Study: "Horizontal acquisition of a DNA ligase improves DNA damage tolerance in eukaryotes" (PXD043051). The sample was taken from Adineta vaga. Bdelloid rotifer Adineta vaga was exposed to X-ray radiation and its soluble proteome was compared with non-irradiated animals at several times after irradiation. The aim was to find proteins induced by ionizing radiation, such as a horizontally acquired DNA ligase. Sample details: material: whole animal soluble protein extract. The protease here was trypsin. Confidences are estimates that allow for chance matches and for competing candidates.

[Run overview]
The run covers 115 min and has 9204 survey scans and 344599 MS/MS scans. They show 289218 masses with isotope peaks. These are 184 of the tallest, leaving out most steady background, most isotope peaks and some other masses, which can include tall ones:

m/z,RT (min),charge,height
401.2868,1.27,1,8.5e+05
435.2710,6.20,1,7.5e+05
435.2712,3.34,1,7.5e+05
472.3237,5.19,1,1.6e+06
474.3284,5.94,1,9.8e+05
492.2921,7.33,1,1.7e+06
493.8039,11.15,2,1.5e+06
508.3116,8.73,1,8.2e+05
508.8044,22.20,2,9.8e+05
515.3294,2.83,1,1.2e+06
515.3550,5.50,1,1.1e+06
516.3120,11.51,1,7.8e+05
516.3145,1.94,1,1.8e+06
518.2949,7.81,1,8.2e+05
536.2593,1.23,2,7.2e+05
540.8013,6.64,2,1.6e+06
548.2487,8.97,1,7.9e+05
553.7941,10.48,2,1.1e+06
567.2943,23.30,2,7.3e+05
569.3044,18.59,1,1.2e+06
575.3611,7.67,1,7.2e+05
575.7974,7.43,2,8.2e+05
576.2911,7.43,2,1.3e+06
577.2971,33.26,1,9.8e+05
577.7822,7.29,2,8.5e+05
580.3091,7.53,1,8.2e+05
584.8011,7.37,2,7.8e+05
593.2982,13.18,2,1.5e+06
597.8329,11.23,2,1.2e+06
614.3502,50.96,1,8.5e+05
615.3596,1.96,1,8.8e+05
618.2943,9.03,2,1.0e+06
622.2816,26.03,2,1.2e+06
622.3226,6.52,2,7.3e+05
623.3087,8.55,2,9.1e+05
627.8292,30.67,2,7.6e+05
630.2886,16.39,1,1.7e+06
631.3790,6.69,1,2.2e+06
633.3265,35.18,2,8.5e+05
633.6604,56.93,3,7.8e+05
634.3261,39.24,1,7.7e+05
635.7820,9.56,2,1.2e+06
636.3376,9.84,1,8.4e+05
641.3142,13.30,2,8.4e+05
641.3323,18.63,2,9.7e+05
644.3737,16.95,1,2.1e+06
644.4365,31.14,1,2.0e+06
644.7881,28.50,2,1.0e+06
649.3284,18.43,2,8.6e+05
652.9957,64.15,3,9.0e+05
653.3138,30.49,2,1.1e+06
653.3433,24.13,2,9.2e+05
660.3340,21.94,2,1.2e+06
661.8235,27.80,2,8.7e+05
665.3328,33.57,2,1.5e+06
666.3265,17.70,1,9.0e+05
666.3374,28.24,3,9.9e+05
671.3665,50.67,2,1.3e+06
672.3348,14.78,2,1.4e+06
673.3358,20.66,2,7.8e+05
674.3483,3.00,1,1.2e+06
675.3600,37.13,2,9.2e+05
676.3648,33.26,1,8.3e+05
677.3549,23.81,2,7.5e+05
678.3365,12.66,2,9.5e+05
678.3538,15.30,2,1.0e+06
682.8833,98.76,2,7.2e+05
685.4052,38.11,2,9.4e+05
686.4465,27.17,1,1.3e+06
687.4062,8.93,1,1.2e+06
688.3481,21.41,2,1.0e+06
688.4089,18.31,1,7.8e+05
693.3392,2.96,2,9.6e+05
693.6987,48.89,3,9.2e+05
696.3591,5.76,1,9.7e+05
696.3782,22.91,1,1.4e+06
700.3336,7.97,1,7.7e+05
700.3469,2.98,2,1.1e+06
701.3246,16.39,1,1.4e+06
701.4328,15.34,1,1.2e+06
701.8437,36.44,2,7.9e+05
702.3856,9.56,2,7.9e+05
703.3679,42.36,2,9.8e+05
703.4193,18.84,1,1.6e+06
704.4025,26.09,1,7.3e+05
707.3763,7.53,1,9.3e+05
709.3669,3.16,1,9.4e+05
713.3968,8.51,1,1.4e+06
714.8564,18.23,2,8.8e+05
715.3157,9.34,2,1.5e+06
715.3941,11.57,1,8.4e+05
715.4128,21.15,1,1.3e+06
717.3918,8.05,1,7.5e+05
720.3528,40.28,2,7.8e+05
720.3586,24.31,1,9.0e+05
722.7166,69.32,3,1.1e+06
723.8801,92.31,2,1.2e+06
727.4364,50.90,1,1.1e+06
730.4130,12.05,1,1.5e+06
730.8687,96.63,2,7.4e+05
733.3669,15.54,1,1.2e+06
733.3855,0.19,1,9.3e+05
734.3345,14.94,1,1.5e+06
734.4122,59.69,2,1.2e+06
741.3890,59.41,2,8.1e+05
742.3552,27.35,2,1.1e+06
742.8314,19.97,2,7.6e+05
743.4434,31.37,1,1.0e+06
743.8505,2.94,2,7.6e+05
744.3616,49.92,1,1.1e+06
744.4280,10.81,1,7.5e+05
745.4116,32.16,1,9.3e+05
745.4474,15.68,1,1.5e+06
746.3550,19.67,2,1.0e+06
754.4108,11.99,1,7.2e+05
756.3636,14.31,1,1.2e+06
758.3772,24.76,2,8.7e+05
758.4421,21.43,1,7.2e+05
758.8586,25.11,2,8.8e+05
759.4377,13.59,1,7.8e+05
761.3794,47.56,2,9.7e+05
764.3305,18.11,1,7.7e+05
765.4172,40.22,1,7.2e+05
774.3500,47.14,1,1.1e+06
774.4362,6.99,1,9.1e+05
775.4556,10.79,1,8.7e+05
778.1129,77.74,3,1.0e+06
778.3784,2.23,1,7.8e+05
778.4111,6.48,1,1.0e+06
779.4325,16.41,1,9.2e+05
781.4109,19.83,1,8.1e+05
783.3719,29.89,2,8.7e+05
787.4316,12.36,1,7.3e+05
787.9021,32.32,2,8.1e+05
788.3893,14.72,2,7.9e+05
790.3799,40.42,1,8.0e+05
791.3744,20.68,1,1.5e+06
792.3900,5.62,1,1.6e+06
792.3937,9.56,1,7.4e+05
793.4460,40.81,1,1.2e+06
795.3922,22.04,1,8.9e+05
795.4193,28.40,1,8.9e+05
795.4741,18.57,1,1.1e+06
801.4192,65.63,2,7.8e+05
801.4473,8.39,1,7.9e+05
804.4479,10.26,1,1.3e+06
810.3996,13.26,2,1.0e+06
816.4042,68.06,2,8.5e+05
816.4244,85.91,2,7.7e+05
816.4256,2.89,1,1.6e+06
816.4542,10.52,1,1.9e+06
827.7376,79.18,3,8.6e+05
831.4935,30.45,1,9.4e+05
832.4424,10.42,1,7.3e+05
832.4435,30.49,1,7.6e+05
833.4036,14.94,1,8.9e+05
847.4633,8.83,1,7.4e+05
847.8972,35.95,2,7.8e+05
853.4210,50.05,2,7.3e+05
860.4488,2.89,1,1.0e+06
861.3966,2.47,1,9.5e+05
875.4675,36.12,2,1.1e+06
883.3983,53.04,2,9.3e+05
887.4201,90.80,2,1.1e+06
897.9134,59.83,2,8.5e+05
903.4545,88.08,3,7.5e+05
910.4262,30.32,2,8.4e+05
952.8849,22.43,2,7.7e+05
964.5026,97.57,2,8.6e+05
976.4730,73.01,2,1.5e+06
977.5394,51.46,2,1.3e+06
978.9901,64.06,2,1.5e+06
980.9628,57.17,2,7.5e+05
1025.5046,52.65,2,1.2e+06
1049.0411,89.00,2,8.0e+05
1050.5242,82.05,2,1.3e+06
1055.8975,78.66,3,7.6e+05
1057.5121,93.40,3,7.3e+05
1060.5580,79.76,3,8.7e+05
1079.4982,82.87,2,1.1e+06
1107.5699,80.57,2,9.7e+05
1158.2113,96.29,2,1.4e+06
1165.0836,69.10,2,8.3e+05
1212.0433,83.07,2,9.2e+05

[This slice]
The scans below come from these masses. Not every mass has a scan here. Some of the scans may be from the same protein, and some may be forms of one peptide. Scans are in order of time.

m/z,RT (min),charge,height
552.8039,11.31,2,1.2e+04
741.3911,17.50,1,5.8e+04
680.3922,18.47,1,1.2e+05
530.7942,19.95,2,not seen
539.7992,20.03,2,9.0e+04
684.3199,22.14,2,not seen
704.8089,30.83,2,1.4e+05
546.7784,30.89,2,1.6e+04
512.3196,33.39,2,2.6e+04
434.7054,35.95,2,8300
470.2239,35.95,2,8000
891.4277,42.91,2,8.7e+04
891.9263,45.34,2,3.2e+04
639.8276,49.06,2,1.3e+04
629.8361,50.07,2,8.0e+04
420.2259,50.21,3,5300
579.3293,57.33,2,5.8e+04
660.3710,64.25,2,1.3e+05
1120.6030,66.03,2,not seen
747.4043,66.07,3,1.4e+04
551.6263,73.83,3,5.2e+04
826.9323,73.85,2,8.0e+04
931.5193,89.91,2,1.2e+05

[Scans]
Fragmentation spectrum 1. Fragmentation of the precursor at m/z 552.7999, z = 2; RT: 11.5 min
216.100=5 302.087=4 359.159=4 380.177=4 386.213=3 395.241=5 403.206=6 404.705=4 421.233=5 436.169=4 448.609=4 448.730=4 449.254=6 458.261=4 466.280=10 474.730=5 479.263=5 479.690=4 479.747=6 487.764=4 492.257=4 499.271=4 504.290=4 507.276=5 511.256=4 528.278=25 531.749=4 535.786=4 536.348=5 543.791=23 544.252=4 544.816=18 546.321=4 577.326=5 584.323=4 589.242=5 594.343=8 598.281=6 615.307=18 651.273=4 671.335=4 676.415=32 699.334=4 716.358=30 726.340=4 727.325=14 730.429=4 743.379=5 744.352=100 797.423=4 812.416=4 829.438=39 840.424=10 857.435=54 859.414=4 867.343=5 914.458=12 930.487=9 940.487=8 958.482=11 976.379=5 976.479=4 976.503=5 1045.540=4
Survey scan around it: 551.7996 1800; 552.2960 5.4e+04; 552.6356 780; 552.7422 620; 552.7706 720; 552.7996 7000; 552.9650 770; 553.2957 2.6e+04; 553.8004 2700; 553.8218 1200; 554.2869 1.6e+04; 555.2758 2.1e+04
Likeliest peptide: REIESEITK, 75%; something else, 25%
Ions assigned: 479.747: b8^2; 511.256: b4-NH3; 528.278: b4; 543.791: precursor-H2O^2; 577.326: y5; 598.281: b5-NH3; 615.307: b5; 716.358: a6; 726.340: b6-H2O; 727.325: b6-NH3; 744.352: b6; 829.438: a7; 857.435: b7; 930.487: y8-H2O; 958.482: b8

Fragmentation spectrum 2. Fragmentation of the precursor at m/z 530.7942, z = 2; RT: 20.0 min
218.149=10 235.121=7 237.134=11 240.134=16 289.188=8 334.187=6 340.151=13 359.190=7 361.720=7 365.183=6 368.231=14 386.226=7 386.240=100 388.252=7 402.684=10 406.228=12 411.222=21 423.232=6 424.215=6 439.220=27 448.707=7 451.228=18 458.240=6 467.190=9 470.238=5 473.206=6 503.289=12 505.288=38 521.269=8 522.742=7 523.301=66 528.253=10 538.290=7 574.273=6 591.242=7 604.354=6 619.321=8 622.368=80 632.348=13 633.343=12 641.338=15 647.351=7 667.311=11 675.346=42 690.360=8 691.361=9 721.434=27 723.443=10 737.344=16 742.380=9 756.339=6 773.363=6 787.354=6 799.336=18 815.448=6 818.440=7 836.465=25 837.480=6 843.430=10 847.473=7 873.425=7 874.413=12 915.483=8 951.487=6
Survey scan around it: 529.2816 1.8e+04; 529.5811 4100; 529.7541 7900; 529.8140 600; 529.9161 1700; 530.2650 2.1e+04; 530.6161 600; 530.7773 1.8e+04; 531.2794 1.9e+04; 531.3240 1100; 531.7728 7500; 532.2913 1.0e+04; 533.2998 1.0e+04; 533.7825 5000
Likeliest peptide: [Glu->pyro-Glu]-EIDVVHPAAK, 75%; something else, 25%
Ions assigned: 218.149: y2; 235.121: int(HP); 237.134: int(VH); 240.134: int(PAA); 289.188: y3; 334.187: int(VHP); 340.151: b3; 368.231: y4-H2O; 386.240: y4; 411.222: a4; 439.220: b4; 451.228: int(DVVH); 523.301: y5; 538.290: b5; 622.368: y6; 647.351: a6; 675.346: b6; 721.434: y7; 815.448: a8; 836.465: y8; 843.430: b8

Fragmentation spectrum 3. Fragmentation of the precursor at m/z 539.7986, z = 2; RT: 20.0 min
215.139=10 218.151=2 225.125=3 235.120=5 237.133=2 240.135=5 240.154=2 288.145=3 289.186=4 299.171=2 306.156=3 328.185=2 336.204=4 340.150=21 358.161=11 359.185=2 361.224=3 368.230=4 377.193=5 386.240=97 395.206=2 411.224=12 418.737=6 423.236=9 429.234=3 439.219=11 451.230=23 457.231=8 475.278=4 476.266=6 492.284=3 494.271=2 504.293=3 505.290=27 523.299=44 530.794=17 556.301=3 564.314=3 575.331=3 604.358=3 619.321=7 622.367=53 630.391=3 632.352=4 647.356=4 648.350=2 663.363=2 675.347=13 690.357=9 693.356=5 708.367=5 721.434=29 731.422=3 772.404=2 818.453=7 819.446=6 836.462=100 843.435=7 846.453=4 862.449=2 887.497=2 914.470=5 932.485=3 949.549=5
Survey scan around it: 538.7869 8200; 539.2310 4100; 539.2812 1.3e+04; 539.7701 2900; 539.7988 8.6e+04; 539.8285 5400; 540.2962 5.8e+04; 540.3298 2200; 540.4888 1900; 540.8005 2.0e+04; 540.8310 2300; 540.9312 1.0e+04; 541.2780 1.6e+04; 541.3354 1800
Likeliest peptide: EIDVVHPAAK, 99%
Ions assigned: 215.139: a2; 218.151: y2; 225.125: b2-H2O; 235.120: int(HP); 237.133: int(VH); 240.135: int(PAA); 289.186: y3; 306.156: int(HPA); 328.185: int(IDV); 336.204: int(VVH); 340.150: b3-H2O; 358.161: b3; 361.224: y7^2; 368.230: y4-H2O; 377.193: int(HPAA); 386.240: y4; 418.737: y8^2; 429.234: a4; 439.219: b4-H2O; 451.230: int(DVVH); 457.231: b4; 475.278: y9^2; 523.299: y5; 530.794: precursor-H2O^2; 556.301: b5; 622.367: y6; 675.347: b6-H2O; 693.356: b6; 721.434: y7; 772.404: b7-H2O; 818.453: y8-H2O; 819.446: y8-NH3; 836.462: y8; 843.435: b8-H2O; 914.470: b9-H2O; 932.485: b9; 949.549: y9

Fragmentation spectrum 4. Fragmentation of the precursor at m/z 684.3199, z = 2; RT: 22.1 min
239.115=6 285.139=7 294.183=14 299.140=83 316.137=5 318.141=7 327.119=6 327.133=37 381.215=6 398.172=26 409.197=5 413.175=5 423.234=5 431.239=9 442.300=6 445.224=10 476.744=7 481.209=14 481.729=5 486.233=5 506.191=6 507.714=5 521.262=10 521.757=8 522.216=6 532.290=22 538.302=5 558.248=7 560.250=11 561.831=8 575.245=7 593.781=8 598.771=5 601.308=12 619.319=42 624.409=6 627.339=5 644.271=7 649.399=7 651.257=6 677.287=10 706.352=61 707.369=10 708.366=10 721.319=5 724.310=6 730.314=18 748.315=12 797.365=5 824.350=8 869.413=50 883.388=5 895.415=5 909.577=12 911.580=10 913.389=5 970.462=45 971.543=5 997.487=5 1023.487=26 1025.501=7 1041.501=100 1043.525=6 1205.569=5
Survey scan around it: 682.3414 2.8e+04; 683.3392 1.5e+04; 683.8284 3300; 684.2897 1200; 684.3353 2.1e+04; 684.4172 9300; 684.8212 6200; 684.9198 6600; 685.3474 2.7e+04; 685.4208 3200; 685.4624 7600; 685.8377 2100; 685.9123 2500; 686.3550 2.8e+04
Likeliest peptide: YYATYSSTHFK, 75%; something else, 25%
Ions assigned: 239.115: int(TH); 294.183: y2; 299.140: a2; 327.133: b2; 398.172: b3; 413.175: int(SSTH); 431.239: y3; 481.209: b4-H2O; 532.290: y4; 593.781: y10-H2O^2; 601.308: y5-H2O; 619.319: y5; 644.271: b5-H2O; 706.352: y6; 869.413: y7; 970.462: y8; 1023.487: y9-H2O; 1041.501: y9

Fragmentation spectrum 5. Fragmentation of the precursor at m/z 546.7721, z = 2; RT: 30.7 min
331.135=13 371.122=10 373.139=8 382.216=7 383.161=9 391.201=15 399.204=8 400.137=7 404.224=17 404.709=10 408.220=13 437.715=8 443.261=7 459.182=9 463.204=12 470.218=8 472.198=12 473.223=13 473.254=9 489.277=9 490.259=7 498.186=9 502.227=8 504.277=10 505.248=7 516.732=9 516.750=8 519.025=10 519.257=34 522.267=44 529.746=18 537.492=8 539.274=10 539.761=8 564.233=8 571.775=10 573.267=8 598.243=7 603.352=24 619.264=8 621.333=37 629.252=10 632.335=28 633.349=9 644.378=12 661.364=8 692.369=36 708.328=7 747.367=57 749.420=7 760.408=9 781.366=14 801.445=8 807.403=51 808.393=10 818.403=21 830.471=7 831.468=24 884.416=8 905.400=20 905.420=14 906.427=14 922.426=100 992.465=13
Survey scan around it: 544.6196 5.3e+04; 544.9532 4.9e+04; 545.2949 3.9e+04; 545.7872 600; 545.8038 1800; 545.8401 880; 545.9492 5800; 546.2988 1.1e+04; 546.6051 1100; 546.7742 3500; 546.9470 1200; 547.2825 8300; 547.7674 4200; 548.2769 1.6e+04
Likeliest peptide: AVDDAVNNFK, 98%
Ions assigned: 383.161: b4-H2O; 391.201: y3-NH3; 408.220: y3; 472.198: b5; 505.248: y4-NH3; 522.267: y4; 621.333: y5; 692.369: y6; 807.403: y7; 905.400: y8-NH3; 922.426: y8

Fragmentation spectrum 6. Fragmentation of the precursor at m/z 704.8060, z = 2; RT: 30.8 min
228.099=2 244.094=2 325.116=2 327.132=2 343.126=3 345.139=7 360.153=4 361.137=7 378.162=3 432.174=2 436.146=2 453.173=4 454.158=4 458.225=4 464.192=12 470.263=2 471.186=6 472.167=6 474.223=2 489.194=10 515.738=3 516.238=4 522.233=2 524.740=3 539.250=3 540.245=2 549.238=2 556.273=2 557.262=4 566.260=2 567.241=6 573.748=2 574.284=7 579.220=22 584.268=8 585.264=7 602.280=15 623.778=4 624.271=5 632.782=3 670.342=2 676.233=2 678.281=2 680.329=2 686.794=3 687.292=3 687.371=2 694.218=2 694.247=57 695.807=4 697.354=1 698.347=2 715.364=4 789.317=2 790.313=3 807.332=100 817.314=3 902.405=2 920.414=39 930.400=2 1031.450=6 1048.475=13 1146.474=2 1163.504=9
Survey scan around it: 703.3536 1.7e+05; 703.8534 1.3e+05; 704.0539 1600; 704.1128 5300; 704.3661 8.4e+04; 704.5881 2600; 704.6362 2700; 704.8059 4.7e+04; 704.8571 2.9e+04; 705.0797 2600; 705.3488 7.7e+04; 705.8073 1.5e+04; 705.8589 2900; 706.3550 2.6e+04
Likeliest peptide: GSTDQILDDC[Carbamidomethyl]ER, 99%
Ions assigned: 228.099: b3-H2O; 244.094: int(DQ); 327.132: int(TDQ-H2O); 343.126: b4-H2O; 345.139: int(TDQ); 361.137: b4; 432.174: int(STDQ); 458.225: int(TDQI); 464.192: y3; 470.263: int(DQIL); 471.186: b5-H2O; 472.167: b5-NH3; 489.194: b5; 515.738: y8-H2O^2; 524.740: y8^2; 573.748: y9-NH3^2; 574.284: a6; 579.220: y4; 584.268: b6-H2O; 602.280: b6; 623.778: y10-H2O^2; 624.271: y10-NH3^2; 632.782: y10^2; 676.233: y5-H2O; 687.371: a7; 694.247: y5; 695.807: precursor-H2O^2; 697.354: b7-H2O; 715.364: b7; 789.317: y6-H2O; 790.313: y6-NH3; 807.332: y6; 902.405: y7-H2O; 920.414: y7; 1031.450: y8-NH3; 1048.475: y8; 1146.474: y9-NH3; 1163.504: y9

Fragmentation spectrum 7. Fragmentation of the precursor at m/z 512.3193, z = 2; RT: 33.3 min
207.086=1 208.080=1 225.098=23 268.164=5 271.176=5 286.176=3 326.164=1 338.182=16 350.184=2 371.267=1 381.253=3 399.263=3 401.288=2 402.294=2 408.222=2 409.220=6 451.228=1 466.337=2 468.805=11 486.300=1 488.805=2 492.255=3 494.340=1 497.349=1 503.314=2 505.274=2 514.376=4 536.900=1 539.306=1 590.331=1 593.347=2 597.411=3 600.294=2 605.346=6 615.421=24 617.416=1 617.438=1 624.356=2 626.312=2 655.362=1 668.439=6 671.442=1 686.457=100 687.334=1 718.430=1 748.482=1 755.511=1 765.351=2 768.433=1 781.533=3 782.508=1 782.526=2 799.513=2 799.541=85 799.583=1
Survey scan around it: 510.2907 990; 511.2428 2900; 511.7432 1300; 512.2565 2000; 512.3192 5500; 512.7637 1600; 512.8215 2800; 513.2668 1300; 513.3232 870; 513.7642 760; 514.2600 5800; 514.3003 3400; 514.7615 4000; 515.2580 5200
Likeliest peptide: SHIATIILR, 99%
Ions assigned: 207.086: b2-H2O; 225.098: b2; 268.164: int(IAT-H2O); 271.176: y2-NH3; 286.176: int(IAT); 338.182: b3; 399.263: int(IATI); 401.288: y3; 409.220: b4; 468.805: y8^2; 492.255: b5-H2O; 497.349: y4-NH3; 503.314: precursor-H2O^2; 514.376: y4; 597.411: y5-H2O; 605.346: b6-H2O; 615.421: y5; 686.457: y6; 718.430: b7-H2O; 781.533: y7-H2O; 782.508: y7-NH3; 799.541: y7

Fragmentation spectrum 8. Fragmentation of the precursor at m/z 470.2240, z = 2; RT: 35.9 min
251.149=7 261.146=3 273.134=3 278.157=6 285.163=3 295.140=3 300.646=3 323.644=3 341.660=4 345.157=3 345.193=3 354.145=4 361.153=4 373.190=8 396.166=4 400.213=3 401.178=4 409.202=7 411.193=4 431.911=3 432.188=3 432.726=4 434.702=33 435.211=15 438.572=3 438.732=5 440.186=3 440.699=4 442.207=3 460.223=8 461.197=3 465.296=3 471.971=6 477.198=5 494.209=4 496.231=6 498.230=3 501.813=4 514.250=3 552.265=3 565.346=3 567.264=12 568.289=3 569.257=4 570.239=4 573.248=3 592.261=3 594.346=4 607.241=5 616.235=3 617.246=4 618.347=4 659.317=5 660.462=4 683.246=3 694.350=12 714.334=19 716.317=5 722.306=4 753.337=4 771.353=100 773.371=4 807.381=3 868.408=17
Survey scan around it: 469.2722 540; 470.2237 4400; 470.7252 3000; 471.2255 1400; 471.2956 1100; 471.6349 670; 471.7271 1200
Likeliest peptide: APGFASMMK, 99%
Ions assigned: 278.157: y2; 345.193: a4; 373.190: b4; 434.702: y8^2; 460.223: int(PGFAS); 496.231: y4; 567.264: y5; 714.334: y6; 753.337: y7-H2O; 771.353: y7; 868.408: y8

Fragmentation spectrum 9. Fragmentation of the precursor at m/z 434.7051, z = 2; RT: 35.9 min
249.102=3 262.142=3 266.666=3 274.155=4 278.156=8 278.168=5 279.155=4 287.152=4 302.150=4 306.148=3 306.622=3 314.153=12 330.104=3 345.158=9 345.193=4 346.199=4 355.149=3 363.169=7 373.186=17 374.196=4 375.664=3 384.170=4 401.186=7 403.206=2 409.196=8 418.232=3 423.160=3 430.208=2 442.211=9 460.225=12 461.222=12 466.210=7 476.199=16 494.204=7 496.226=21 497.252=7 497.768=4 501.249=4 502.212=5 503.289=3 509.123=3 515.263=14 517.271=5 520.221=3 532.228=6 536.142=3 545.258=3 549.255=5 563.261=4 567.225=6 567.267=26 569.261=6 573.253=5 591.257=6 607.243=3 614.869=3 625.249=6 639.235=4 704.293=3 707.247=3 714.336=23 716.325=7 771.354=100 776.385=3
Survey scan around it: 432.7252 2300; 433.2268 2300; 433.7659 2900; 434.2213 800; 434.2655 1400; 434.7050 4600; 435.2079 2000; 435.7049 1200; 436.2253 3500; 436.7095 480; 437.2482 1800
Compared with scan 8, the neutral mass is about 71.04 Da lighter. The two peak together, so the shorter may have broken off the longer in the ion source. The peaks in common include scan 8's y2, y4, y5, y6 and y7. Moved by the same mass: scan 8's b4 to 302.150 (b3 here).
Likeliest peptide: PGFASMMK, 99%
Ions assigned: 274.155: a3; 278.156: y2; 302.150: b3; 306.148: int(FAS); 345.193: a4; 363.169: int(GFAS); 373.186: b4; 409.196: y3; 442.211: b5-H2O; 460.225: b5; 496.226: y4; 549.255: y5-H2O; 567.267: y5; 573.253: b6-H2O; 591.257: b6; 704.293: b7-H2O; 714.336: y6; 771.354: y7

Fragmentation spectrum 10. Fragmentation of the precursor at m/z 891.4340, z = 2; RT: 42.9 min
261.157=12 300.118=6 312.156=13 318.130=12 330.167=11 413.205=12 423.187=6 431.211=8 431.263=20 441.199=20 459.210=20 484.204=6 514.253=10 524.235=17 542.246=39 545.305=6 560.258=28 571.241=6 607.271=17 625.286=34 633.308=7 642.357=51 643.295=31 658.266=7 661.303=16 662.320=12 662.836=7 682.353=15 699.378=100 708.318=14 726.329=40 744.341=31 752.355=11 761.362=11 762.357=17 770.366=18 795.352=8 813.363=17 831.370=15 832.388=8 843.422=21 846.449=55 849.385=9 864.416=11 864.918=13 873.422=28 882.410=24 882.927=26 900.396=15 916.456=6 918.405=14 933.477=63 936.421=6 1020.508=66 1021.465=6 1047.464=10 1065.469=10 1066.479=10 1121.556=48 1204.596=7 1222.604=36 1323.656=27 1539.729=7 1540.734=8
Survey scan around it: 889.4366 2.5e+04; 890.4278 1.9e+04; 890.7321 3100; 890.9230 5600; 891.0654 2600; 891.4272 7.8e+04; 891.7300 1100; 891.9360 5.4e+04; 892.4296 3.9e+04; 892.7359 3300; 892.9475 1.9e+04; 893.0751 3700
Likeliest peptide: ELSETTTSSFGPNGLNK, 99%
Ions assigned: 261.157: y2; 300.118: int(SET-H2O); 312.156: b3-H2O; 318.130: int(SET); 330.167: b3; 423.187: int(TSSF); 431.211: a4; 431.263: y4; 441.199: b4-H2O; 459.210: b4; 542.246: b5-H2O; 545.305: y5; 560.258: b5; 633.308: a6; 642.357: y6; 643.295: b6-H2O; 661.303: b6; 682.353: y7-NH3; 699.378: y7; 744.341: b7-H2O; 761.362: y15-H2O^2; 762.357: b7; 770.366: y15^2; 831.370: b8-H2O; 846.449: y8; 849.385: b8; 882.927: precursor-NH3^2; 916.456: y9-NH3; 918.405: b9-H2O; 933.477: y9; 936.421: b9; 1020.508: y10; 1065.469: b10-H2O; 1066.479: b10-H2O isotope; 1121.556: y11; 1204.596: y12-H2O; 1222.604: y12; 1323.656: y13; 1539.729: y15; 1540.734: y15 isotope

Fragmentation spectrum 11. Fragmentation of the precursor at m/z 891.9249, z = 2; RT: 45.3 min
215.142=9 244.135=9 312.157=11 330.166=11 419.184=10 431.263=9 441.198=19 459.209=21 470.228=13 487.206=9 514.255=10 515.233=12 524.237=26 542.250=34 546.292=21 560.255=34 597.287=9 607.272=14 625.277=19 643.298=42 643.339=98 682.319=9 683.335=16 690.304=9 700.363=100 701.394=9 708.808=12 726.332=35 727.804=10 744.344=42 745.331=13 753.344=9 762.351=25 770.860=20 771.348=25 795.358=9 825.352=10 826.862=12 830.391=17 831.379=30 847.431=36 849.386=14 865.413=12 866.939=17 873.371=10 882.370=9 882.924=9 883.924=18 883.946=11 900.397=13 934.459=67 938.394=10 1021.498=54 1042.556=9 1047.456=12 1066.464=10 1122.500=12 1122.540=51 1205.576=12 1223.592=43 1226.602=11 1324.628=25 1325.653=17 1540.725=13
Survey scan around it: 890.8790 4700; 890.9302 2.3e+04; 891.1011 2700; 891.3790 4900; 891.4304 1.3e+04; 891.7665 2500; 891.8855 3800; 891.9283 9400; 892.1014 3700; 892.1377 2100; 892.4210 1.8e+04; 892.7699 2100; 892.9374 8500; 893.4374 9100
Relative to scan 10, the neutral mass is about 0.98 Da heavier. Shared peaks include that scan's b3, b4, b5, b7, b8 and y4. Moved by the same mass: that scan's y5 to 546.292, y6 to 643.339, y7 to 700.363, y8 to 847.431, y9 to 934.459.
Likeliest peptide: ELSETTTSSFGPN[Deamidated]GLNK, 95%
Ions assigned: 215.142: a2; 312.157: b3-H2O; 330.166: b3; 431.263: y4; 441.198: b4-H2O; 459.209: b4; 542.250: b5-H2O; 546.292: y5; 560.255: b5; 643.298: b6-H2O; 643.339: y6; 683.335: y7-NH3; 700.363: y7; 744.344: b7-H2O; 762.351: b7; 770.860: y15^2; 831.379: b8-H2O; 847.431: y8; 849.386: b8; 882.924: precursor-H2O^2; 934.459: y9; 1021.498: y10; 1122.500: b11-H2O; 1122.540: y11; 1205.576: y12-H2O; 1223.592: y12; 1324.628: y13; 1540.725: y15

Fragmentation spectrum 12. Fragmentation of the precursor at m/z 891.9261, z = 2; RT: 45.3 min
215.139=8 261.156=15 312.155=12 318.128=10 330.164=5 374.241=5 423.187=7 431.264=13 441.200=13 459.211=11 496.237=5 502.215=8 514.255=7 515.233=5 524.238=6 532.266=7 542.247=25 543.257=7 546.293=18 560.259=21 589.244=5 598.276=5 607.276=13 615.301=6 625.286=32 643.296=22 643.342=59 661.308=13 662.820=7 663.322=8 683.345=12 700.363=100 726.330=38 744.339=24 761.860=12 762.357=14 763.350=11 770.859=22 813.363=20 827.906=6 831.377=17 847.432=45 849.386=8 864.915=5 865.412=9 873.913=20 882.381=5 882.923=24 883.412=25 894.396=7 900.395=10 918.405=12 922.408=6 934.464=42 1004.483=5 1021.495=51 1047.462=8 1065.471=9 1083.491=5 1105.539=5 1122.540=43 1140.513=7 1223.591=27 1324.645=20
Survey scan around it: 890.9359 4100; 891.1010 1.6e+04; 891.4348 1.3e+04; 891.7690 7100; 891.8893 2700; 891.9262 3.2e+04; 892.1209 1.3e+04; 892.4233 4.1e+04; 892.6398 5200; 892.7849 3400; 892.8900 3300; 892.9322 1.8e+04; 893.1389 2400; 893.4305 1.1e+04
Same precursor as scan 11 and at about the same time. The peaks in common include that scan's y7, y8, y9, y10, y11, y12, y13 and y15^2.
Likeliest peptide: ELSETTTSSFGPN[Deamidated]GLNK, 98%
Ions assigned: 215.139: a2; 261.156: y2; 312.155: b3-H2O; 318.128: int(SET); 330.164: b3; 374.241: y3; 423.187: int(TSSF); 431.264: y4; 441.200: b4-H2O; 459.211: b4; 532.266: a5; 542.247: b5-H2O; 546.293: y5; 560.259: b5; 643.296: b6-H2O; 643.342: y6; 661.308: b6; 662.820: y13^2; 663.322: y13^2 isotope; 683.345: y7-NH3; 700.363: y7; 744.339: b7-H2O; 761.860: y15-H2O^2; 762.357: b7; 770.859: y15^2; 831.377: b8-H2O; 847.432: y8; 849.386: b8; 882.923: precursor-H2O^2; 883.412: precursor-NH3^2; 918.405: b9-H2O; 934.464: y9; 1004.483: y10-NH3; 1021.495: y10; 1065.471: b10-H2O; 1083.491: b10; 1122.540: y11; 1140.513: b11; 1223.591: y12; 1324.645: y13

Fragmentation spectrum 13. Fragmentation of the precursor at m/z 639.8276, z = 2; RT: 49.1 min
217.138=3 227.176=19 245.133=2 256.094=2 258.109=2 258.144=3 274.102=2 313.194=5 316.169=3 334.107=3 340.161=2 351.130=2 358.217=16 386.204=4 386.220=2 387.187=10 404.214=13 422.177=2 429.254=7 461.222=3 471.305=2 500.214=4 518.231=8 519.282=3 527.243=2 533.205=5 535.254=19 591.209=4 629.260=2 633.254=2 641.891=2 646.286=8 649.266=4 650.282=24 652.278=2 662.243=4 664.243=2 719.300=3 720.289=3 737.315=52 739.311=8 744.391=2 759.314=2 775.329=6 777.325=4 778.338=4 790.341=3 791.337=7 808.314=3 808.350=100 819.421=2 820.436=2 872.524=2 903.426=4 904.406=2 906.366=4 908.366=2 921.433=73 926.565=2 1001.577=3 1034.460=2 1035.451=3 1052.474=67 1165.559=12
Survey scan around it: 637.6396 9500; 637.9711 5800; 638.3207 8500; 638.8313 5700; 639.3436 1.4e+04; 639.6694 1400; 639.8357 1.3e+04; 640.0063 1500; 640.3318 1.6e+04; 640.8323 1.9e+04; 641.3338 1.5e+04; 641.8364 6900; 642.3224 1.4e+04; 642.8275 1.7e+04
Likeliest peptide: ILMLASDMQEK, 99%
Ions assigned: 217.138: int(LM-CO); 227.176: b2; 245.133: int(LM); 256.094: int(ASD-H2O); 258.109: int(QE); 258.144: y2-H2O; 274.102: int(ASD); 316.169: int(MLA); 334.107: int(SDM); 358.217: b3; 386.204: y3-H2O; 387.187: y3-NH3; 404.214: y3; 429.254: int(LMLA); 461.222: y8^2; 471.305: b4; 518.231: y4-NH3; 535.254: y4; 633.254: y5-NH3; 650.282: y5; 719.300: y6-H2O; 720.289: y6-NH3; 737.315: y6; 744.391: b7; 790.341: y7-H2O; 808.350: y7; 903.426: y8-H2O; 904.406: y8-NH3; 921.433: y8; 1034.460: y9-H2O; 1035.451: y9-NH3; 1052.474: y9; 1165.559: y10

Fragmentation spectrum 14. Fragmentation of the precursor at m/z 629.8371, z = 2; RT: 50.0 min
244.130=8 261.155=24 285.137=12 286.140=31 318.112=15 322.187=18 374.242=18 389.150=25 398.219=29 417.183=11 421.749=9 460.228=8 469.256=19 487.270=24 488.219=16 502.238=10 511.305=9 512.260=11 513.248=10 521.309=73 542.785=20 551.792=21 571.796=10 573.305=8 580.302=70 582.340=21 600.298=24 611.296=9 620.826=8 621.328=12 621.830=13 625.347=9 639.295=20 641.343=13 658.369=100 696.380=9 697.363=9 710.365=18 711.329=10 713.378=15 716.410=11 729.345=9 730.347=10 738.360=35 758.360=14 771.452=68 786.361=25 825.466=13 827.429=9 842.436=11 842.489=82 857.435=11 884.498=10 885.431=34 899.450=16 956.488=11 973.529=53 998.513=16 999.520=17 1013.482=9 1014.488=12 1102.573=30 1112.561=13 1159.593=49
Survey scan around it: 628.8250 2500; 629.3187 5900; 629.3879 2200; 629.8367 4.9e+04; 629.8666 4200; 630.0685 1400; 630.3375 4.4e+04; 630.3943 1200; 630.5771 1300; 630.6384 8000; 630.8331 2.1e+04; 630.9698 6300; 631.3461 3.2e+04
Likeliest peptide: VGEMALHFLNK, 99%
Ions assigned: 244.130: y2-NH3; 261.155: y2; 285.137: int(HF); 286.140: b3; 318.112: int(GEM); 322.187: int(ALH); 374.242: y3; 389.150: int(GEMA); 398.219: int(LHF); 417.183: b4; 421.749: y7^2; 469.256: int(ALHF); 487.270: y8^2; 488.219: b5; 511.305: int(LHFL); 512.260: int(HFLN); 521.309: y4; 542.785: y9-H2O^2; 551.792: y9^2; 580.302: y10^2; 620.826: precursor-H2O^2; 621.328: precursor-NH3^2; 621.830: precursor-NH3^2 isotope; 641.343: y5-NH3; 658.369: y5; 710.365: a7; 738.360: b7; 771.452: y6; 825.466: y7-NH3; 842.489: y7; 857.435: a8; 885.431: b8; 973.529: y8; 998.513: b9; 999.520: b9 isotope; 1102.573: y9; 1112.561: b10; 1159.593: y10

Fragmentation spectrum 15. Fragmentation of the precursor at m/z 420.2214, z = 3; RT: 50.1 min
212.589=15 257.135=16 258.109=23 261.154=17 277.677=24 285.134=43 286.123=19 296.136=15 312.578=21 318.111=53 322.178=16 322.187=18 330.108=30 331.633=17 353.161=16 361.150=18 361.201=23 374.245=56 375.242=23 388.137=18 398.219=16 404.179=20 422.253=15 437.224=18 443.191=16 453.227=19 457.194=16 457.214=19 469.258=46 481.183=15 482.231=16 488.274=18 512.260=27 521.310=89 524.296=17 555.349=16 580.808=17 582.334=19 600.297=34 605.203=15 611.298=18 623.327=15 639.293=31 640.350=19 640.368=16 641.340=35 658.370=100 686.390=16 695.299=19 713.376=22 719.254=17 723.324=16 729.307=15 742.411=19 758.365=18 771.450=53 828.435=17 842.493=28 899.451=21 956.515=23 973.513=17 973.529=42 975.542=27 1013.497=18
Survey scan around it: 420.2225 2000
Same neutral mass as scan 14, in a different charge state and at about the same time. Shared peaks include that scan's y2, y3, y4, y5, y6, y7 and y8.
Likeliest peptide: VGEMALHFLNK, 90%
Ions assigned: 261.154: y2; 318.111: int(GEM); 322.187: int(ALH); 374.245: y3; 398.219: int(LHF); 453.227: int(MALH); 469.258: int(ALHF); 512.260: int(HFLN); 521.310: y4; 641.340: y5-NH3; 658.370: y5; 771.450: y6; 842.493: y7; 956.515: y8-NH3; 973.529: y8

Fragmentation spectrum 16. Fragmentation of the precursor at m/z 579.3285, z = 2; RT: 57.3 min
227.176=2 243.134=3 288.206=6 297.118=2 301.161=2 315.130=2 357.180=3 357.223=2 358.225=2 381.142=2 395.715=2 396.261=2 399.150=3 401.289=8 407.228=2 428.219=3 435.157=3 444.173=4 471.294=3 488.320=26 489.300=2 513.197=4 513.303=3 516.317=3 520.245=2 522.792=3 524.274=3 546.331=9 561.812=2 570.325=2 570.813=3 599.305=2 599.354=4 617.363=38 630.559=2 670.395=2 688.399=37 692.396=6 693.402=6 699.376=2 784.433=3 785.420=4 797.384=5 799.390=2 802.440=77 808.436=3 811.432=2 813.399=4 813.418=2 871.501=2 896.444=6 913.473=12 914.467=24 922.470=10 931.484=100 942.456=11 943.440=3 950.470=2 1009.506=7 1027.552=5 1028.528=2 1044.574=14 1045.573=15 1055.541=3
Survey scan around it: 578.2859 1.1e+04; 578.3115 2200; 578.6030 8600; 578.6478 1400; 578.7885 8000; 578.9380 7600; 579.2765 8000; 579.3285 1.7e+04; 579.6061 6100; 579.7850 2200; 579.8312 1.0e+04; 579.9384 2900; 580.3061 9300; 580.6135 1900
Likeliest peptide: LLENAESLLR, 99%
Ions assigned: 227.176: b2; 243.134: int(LE); 288.206: y2; 297.118: int(ENA-H2O); 315.130: int(ENA); 357.180: int(LEN); 401.289: y3; 444.173: int(ENAE); 471.294: y4-NH3; 488.320: y4; 522.792: y9^2; 524.274: b5-NH3; 570.325: precursor-H2O^2; 570.813: precursor-NH3^2; 599.354: y5-H2O; 617.363: y5; 670.395: y6-H2O; 688.399: y6; 784.433: y7-H2O; 785.420: y7-NH3; 802.440: y7; 913.473: y8-H2O; 914.467: y8-NH3; 931.484: y8; 1027.552: y9-NH3; 1044.574: y9; 1045.573: y9 isotope

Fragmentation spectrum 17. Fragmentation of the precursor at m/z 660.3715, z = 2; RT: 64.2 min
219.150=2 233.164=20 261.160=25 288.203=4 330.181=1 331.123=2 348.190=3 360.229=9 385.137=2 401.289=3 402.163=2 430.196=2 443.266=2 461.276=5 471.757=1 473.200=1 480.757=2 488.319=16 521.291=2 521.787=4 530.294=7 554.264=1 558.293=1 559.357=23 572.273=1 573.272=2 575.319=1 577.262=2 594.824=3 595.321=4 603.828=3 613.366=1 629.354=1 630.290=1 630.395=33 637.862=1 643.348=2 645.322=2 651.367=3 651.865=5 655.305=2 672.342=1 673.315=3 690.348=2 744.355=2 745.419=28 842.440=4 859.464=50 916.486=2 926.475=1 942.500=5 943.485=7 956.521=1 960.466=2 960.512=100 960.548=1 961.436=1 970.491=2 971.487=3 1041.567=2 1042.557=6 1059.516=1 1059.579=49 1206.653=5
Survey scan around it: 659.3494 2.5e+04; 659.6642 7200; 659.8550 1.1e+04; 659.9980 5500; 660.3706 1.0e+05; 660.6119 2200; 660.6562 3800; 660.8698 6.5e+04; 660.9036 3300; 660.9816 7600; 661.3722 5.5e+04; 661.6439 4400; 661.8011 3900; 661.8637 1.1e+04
Likeliest peptide: LFVTNDAASILR, 99%
Ions assigned: 233.164: a2; 261.160: b2; 288.203: y2; 330.181: int(FVT-H2O); 331.123: int(TND); 348.190: int(FVT); 360.229: b3; 401.289: y3; 402.163: int(TNDA); 430.196: int(VTND); 443.266: b4-H2O; 461.276: b4; 471.757: y9-H2O^2; 480.757: y9^2; 488.319: y4; 521.291: y10-H2O^2; 530.294: y10^2; 558.293: b5-NH3; 559.357: y5; 575.319: b5; 594.824: y11-H2O^2; 595.321: y11-NH3^2; 603.828: y11^2; 613.366: y6-NH3; 630.395: y6; 651.367: precursor-H2O^2; 672.342: b6-H2O; 673.315: b6-NH3; 690.348: b6; 744.355: b7-NH3; 745.419: y7; 842.440: y8-NH3; 859.464: y8; 942.500: y9-H2O; 943.485: y9-NH3; 960.512: y9; 1041.567: y10-H2O; 1042.557: y10-NH3; 1059.579: y10; 1206.653: y11

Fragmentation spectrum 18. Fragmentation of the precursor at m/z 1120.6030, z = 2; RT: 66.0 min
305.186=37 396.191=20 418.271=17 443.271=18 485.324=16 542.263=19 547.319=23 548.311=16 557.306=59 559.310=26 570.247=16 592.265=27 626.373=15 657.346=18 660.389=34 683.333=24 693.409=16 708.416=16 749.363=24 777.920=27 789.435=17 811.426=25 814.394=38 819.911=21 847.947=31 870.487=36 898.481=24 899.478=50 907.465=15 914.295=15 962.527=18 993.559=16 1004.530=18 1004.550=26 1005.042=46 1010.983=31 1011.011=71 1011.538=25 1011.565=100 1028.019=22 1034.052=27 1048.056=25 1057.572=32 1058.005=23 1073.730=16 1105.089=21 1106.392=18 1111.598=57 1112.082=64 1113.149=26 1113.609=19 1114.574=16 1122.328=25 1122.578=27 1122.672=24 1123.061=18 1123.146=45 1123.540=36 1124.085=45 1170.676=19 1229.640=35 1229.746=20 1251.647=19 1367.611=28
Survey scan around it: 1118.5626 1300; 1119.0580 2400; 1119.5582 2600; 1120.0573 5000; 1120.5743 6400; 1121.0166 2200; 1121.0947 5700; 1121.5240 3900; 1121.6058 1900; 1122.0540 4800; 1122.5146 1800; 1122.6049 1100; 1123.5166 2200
Likeliest peptide: ALTRDPMLLPGGGATEIELASK, 90%
Ions assigned: 305.186: y3; 418.271: y4; 547.319: y5; 557.306: b5; 660.389: y6; 789.435: y7; 870.487: a8; 898.481: b8; 993.559: b9-H2O; 1011.565: b9; 1057.572: y11-H2O; 1111.598: precursor-H2O^2; 1112.082: precursor-NH3^2; 1114.574: y12-H2O; 1229.640: y13

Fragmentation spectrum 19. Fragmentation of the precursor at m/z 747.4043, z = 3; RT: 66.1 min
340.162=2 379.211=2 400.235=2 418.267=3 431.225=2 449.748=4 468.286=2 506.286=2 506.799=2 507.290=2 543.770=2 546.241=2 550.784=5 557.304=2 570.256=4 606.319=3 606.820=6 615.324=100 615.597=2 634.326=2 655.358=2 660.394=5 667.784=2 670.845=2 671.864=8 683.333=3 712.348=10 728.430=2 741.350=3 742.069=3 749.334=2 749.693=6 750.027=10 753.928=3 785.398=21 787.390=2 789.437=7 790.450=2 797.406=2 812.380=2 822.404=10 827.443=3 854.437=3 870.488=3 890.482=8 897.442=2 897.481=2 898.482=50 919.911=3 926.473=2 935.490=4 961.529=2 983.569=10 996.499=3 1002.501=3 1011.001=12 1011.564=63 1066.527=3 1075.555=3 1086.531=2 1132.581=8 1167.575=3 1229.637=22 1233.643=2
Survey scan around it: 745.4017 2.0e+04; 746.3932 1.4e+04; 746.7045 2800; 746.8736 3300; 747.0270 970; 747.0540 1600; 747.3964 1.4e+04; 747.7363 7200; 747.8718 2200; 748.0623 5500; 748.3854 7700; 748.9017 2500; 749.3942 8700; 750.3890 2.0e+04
Same neutral mass as scan 18, at another charge and at about the same time. The peaks in common include scan 18's b5, b8, b9, y4, y6, y7 and y13.
Likeliest peptide: ALTRDPMLLPGGGATEIELASK, 99%
Ions assigned: 340.162: int(PGGGA); 418.267: y4; 449.748: b8^2; 506.286: b9^2; 557.304: b5; 606.319: y13-H2O^2; 615.324: y13^2; 660.394: y6; 671.864: y14^2; 785.398: b7; 789.437: y7; 870.488: a8; 890.482: y8; 898.482: b8; 961.529: y9; 983.569: a9; 1011.564: b9; 1075.555: y11; 1132.581: y12; 1229.637: y13

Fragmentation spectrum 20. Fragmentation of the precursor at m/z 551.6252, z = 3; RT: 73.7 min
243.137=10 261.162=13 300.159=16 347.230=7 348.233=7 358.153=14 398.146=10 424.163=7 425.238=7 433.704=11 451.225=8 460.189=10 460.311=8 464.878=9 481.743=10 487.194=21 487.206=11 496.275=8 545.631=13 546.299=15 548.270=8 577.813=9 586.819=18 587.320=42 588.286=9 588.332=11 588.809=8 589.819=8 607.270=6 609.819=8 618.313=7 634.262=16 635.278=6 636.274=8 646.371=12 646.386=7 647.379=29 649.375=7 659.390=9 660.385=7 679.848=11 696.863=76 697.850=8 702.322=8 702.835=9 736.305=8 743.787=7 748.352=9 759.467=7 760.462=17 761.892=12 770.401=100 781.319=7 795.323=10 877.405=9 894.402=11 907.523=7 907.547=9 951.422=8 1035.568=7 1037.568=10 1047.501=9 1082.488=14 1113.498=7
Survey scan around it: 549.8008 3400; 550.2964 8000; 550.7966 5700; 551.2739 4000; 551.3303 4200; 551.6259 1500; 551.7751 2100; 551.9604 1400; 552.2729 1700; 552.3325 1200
Likeliest peptide: LFGYHEFLGELVTK, 99%
Ions assigned: 261.162: b2; 300.159: int(LGE); 347.230: y3; 358.153: int(GYH); 460.311: y4; 487.194: int(GYHE); 545.631: precursor-H2O^3; 577.813: y10-H2O^2; 586.819: y10^2; 588.286: b10-H2O^2; 618.313: b5; 646.371: y6; 696.863: y12^2; 759.467: y7; 761.892: y13-NH3^2; 770.401: y13^2; 894.402: b7; 1035.568: y9

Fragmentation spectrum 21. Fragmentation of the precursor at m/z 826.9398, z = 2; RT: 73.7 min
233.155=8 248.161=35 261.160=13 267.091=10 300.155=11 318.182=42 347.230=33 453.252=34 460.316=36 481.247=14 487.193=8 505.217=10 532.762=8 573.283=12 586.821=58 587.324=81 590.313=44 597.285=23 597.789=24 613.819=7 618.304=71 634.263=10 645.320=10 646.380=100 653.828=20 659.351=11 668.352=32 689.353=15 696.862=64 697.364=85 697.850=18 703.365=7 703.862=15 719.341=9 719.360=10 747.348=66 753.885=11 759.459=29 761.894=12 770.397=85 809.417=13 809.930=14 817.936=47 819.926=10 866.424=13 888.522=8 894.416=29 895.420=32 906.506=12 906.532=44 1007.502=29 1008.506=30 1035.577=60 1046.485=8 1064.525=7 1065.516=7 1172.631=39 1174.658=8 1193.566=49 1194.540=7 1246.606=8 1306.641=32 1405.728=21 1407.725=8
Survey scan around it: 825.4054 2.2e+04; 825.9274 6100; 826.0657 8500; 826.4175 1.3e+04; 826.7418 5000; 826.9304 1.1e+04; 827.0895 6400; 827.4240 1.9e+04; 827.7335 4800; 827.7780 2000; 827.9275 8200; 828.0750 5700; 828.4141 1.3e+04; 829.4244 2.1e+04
Same neutral mass as scan 20, at another charge and at about the same time. Shared peaks include that scan's y3, y4, y6, y7, y9, y10^2, y12^2 and y13^2.
Likeliest peptide: LFGYHEFLGELVTK, 99%
Ions assigned: 248.161: y2; 261.160: b2; 300.155: int(LGE); 318.182: b3; 347.230: y3; 453.252: a4; 460.316: y4; 481.247: b4; 487.193: int(GYHE); 505.217: int(FGYH); 532.762: b9^2; 586.821: y10^2; 587.324: y10^2 isotope; 590.313: a5; 597.285: b10^2; 597.789: b10^2 isotope; 618.304: b5; 646.380: y6; 653.828: b11^2; 659.351: y11-H2O^2; 668.352: y11^2; 696.862: y12^2; 697.364: y12^2 isotope; 703.365: b12^2; 747.348: b6; 753.885: b13^2; 759.459: y7; 761.894: y13-NH3^2; 770.397: y13^2; 817.936: precursor-H2O^2; 866.424: a7; 888.522: y8-H2O; 894.416: b7; 895.420: b7 isotope; 906.532: y8; 1007.502: b8; 1008.506: b8 isotope; 1035.577: y9; 1064.525: b9; 1172.631: y10; 1193.566: b10; 1306.641: b11; 1405.728: b12

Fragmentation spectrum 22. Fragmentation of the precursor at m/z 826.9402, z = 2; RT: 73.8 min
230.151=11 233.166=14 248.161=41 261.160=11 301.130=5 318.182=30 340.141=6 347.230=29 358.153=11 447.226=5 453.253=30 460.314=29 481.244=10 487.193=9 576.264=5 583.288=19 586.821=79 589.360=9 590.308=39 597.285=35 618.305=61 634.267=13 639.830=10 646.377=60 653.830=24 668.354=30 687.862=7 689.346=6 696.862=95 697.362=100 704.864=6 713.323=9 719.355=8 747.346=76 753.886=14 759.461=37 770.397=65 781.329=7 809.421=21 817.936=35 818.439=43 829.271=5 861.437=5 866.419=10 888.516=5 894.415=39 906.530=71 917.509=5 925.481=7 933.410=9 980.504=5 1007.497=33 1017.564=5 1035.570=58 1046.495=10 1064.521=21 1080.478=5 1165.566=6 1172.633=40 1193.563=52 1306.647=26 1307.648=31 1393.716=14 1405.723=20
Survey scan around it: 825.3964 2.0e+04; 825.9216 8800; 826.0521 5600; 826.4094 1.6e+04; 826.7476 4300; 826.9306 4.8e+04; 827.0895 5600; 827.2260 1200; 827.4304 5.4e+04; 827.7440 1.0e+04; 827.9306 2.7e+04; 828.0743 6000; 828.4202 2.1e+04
Same precursor as scan 21 and at about the same time. Recurring here: that scan's y7, y8, y9, y10, y10^2, y11^2, y12^2 and y13^2.
Likeliest peptide: LFGYHEFLGELVTK, 99%
Ions assigned: 230.151: y2-H2O; 233.166: a2; 248.161: y2; 261.160: b2; 301.130: int(YH); 318.182: b3; 347.230: y3; 358.153: int(GYH); 447.226: int(EFLG); 453.253: a4; 460.314: y4; 481.244: b4; 487.193: int(GYHE); 586.821: y10^2; 589.360: y5; 590.308: a5; 597.285: b10^2; 618.305: b5; 646.377: y6; 653.830: b11^2; 668.354: y11^2; 687.862: y12-H2O^2; 696.862: y12^2; 697.362: y12^2 isotope; 719.355: a6; 747.346: b6; 753.886: b13^2; 759.461: y7; 770.397: y13^2; 817.936: precursor-H2O^2; 818.439: precursor-H2O^2 isotope; 866.419: a7; 888.516: y8-H2O; 894.415: b7; 906.530: y8; 1007.497: b8; 1017.564: y9-H2O; 1035.570: y9; 1064.521: b9; 1165.566: a10; 1172.633: y10; 1193.563: b10; 1306.647: b11; 1307.648: b11 isotope; 1405.723: b12

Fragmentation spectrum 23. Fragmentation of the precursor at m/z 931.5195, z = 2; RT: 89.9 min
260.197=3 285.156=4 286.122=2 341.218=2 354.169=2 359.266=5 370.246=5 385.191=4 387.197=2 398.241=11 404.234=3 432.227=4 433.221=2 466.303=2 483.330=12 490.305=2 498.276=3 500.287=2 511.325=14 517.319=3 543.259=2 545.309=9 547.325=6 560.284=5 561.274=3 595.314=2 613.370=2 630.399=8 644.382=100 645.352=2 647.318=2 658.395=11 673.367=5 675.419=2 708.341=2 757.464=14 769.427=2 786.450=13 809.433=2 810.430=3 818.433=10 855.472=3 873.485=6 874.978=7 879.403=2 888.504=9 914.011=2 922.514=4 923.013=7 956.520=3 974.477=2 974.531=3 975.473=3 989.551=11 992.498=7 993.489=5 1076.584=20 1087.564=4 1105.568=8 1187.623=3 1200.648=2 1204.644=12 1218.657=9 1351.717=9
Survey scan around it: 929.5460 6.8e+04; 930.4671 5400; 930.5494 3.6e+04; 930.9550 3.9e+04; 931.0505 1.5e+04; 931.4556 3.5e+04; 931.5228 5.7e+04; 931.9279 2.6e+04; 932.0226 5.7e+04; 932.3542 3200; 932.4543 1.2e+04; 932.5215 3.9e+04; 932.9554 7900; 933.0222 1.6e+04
Likeliest peptide: ILGGGLFQSTMIPGMVLK, 99%
Ions assigned: 260.197: y2; 285.156: int(LGGG); 286.122: int(PGM); 341.218: b4; 359.266: y3; 370.246: a5; 385.191: int(PGMV); 398.241: b5; 483.330: a6; 490.305: y4; 498.276: int(PGMVL); 511.325: b6; 547.325: y5; 630.399: a7; 644.382: y6; 658.395: b7; 757.464: y7; 769.427: b8-NH3; 786.450: b8; 809.433: y16-H2O^2; 818.433: y16^2; 855.472: b9-H2O; 873.485: b9; 874.978: y17^2; 888.504: y8; 922.514: precursor-H2O^2; 923.013: precursor-NH3^2; 956.520: b10-H2O; 974.531: b10; 989.551: y9; 1076.584: y10; 1087.564: b11-H2O; 1105.568: b11; 1187.623: y11-NH3; 1200.648: b12-H2O; 1204.644: y11; 1218.657: b12; 1351.717: y12

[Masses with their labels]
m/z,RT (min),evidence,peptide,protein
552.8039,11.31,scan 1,REIESEITK (uncertain),"T-complex protein 1 subunit theta (A0A814H5G8), if the peptide is right"
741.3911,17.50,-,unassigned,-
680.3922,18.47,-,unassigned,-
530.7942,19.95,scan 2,[Glu->pyro-Glu]-EIDVVHPAAK (uncertain),"T-complex protein 1 subunit theta (A0A814H5G8), if the peptide is right"
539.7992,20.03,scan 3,EIDVVHPAAK,T-complex protein 1 subunit theta (A0A814H5G8)
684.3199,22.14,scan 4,YYATYSSTHFK (uncertain),-
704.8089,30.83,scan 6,GSTDQILDDC[Carbamidomethyl]ER,T-complex protein 1 subunit theta (A0A814H5G8)
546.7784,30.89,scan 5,AVDDAVNNFK,a variant or close relative of T-complex protein 1 subunit theta (A0A814H5G8)
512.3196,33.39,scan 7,SHIATIILR,a variant or close relative of T-complex protein 1 subunit theta (A0A814H5G8)
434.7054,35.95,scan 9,PGFASMMK,T-complex protein 1 subunit theta (A0A814H5G8)
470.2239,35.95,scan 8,APGFASMMK,T-complex protein 1 subunit theta (A0A814H5G8)
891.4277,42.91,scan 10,ELSETTTSSFGPNGLNK,T-complex protein 1 subunit theta (A0A814H5G8)
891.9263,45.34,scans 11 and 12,ELSETTTSSFGPN[Deamidated]GLNK,T-complex protein 1 subunit theta (A0A814H5G8)
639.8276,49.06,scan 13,ILMLASDMQEK,T-complex protein 1 subunit theta (A0A814H5G8)
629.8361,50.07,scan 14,VGEMALHFLNK,T-complex protein 1 subunit theta (A0A814H5G8)
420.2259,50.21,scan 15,VGEMALHFLNK,T-complex protein 1 subunit theta (A0A814H5G8)
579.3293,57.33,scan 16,LLENAESLLR,T-complex protein 1 subunit theta (A0A814H5G8)
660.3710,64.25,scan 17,LFVTNDAASILR,T-complex protein 1 subunit theta (A0A814H5G8)
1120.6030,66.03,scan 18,ALTRDPMLLPGGGATEIELASK,T-complex protein 1 subunit theta (A0A814H5G8)
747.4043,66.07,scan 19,ALTRDPMLLPGGGATEIELASK,T-complex protein 1 subunit theta (A0A814H5G8)
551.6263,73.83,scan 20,LFGYHEFLGELVTK,a variant or close relative of T-complex protein 1 subunit theta (A0A814H5G8)
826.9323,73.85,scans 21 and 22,LFGYHEFLGELVTK,a variant or close relative of T-complex protein 1 subunit theta (A0A814H5G8)
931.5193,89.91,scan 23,ILGGGLFQSTMIPGMVLK,a variant or close relative of T-complex protein 1 subunit theta (A0A814H5G8)

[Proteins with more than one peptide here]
- Scans 3, 5, 6, 7, 8, 9, 10, 11, 12, 13, 14, 15, 16, 17, 18, 19, 20, 21, 22 and 23: 14 peptides of T-complex protein 1 subunit theta (XAT740_LOCUS13466, A0A814H5G8, Adineta ricciae) or of its close relatives. Scans 1 and 2 may belong here too.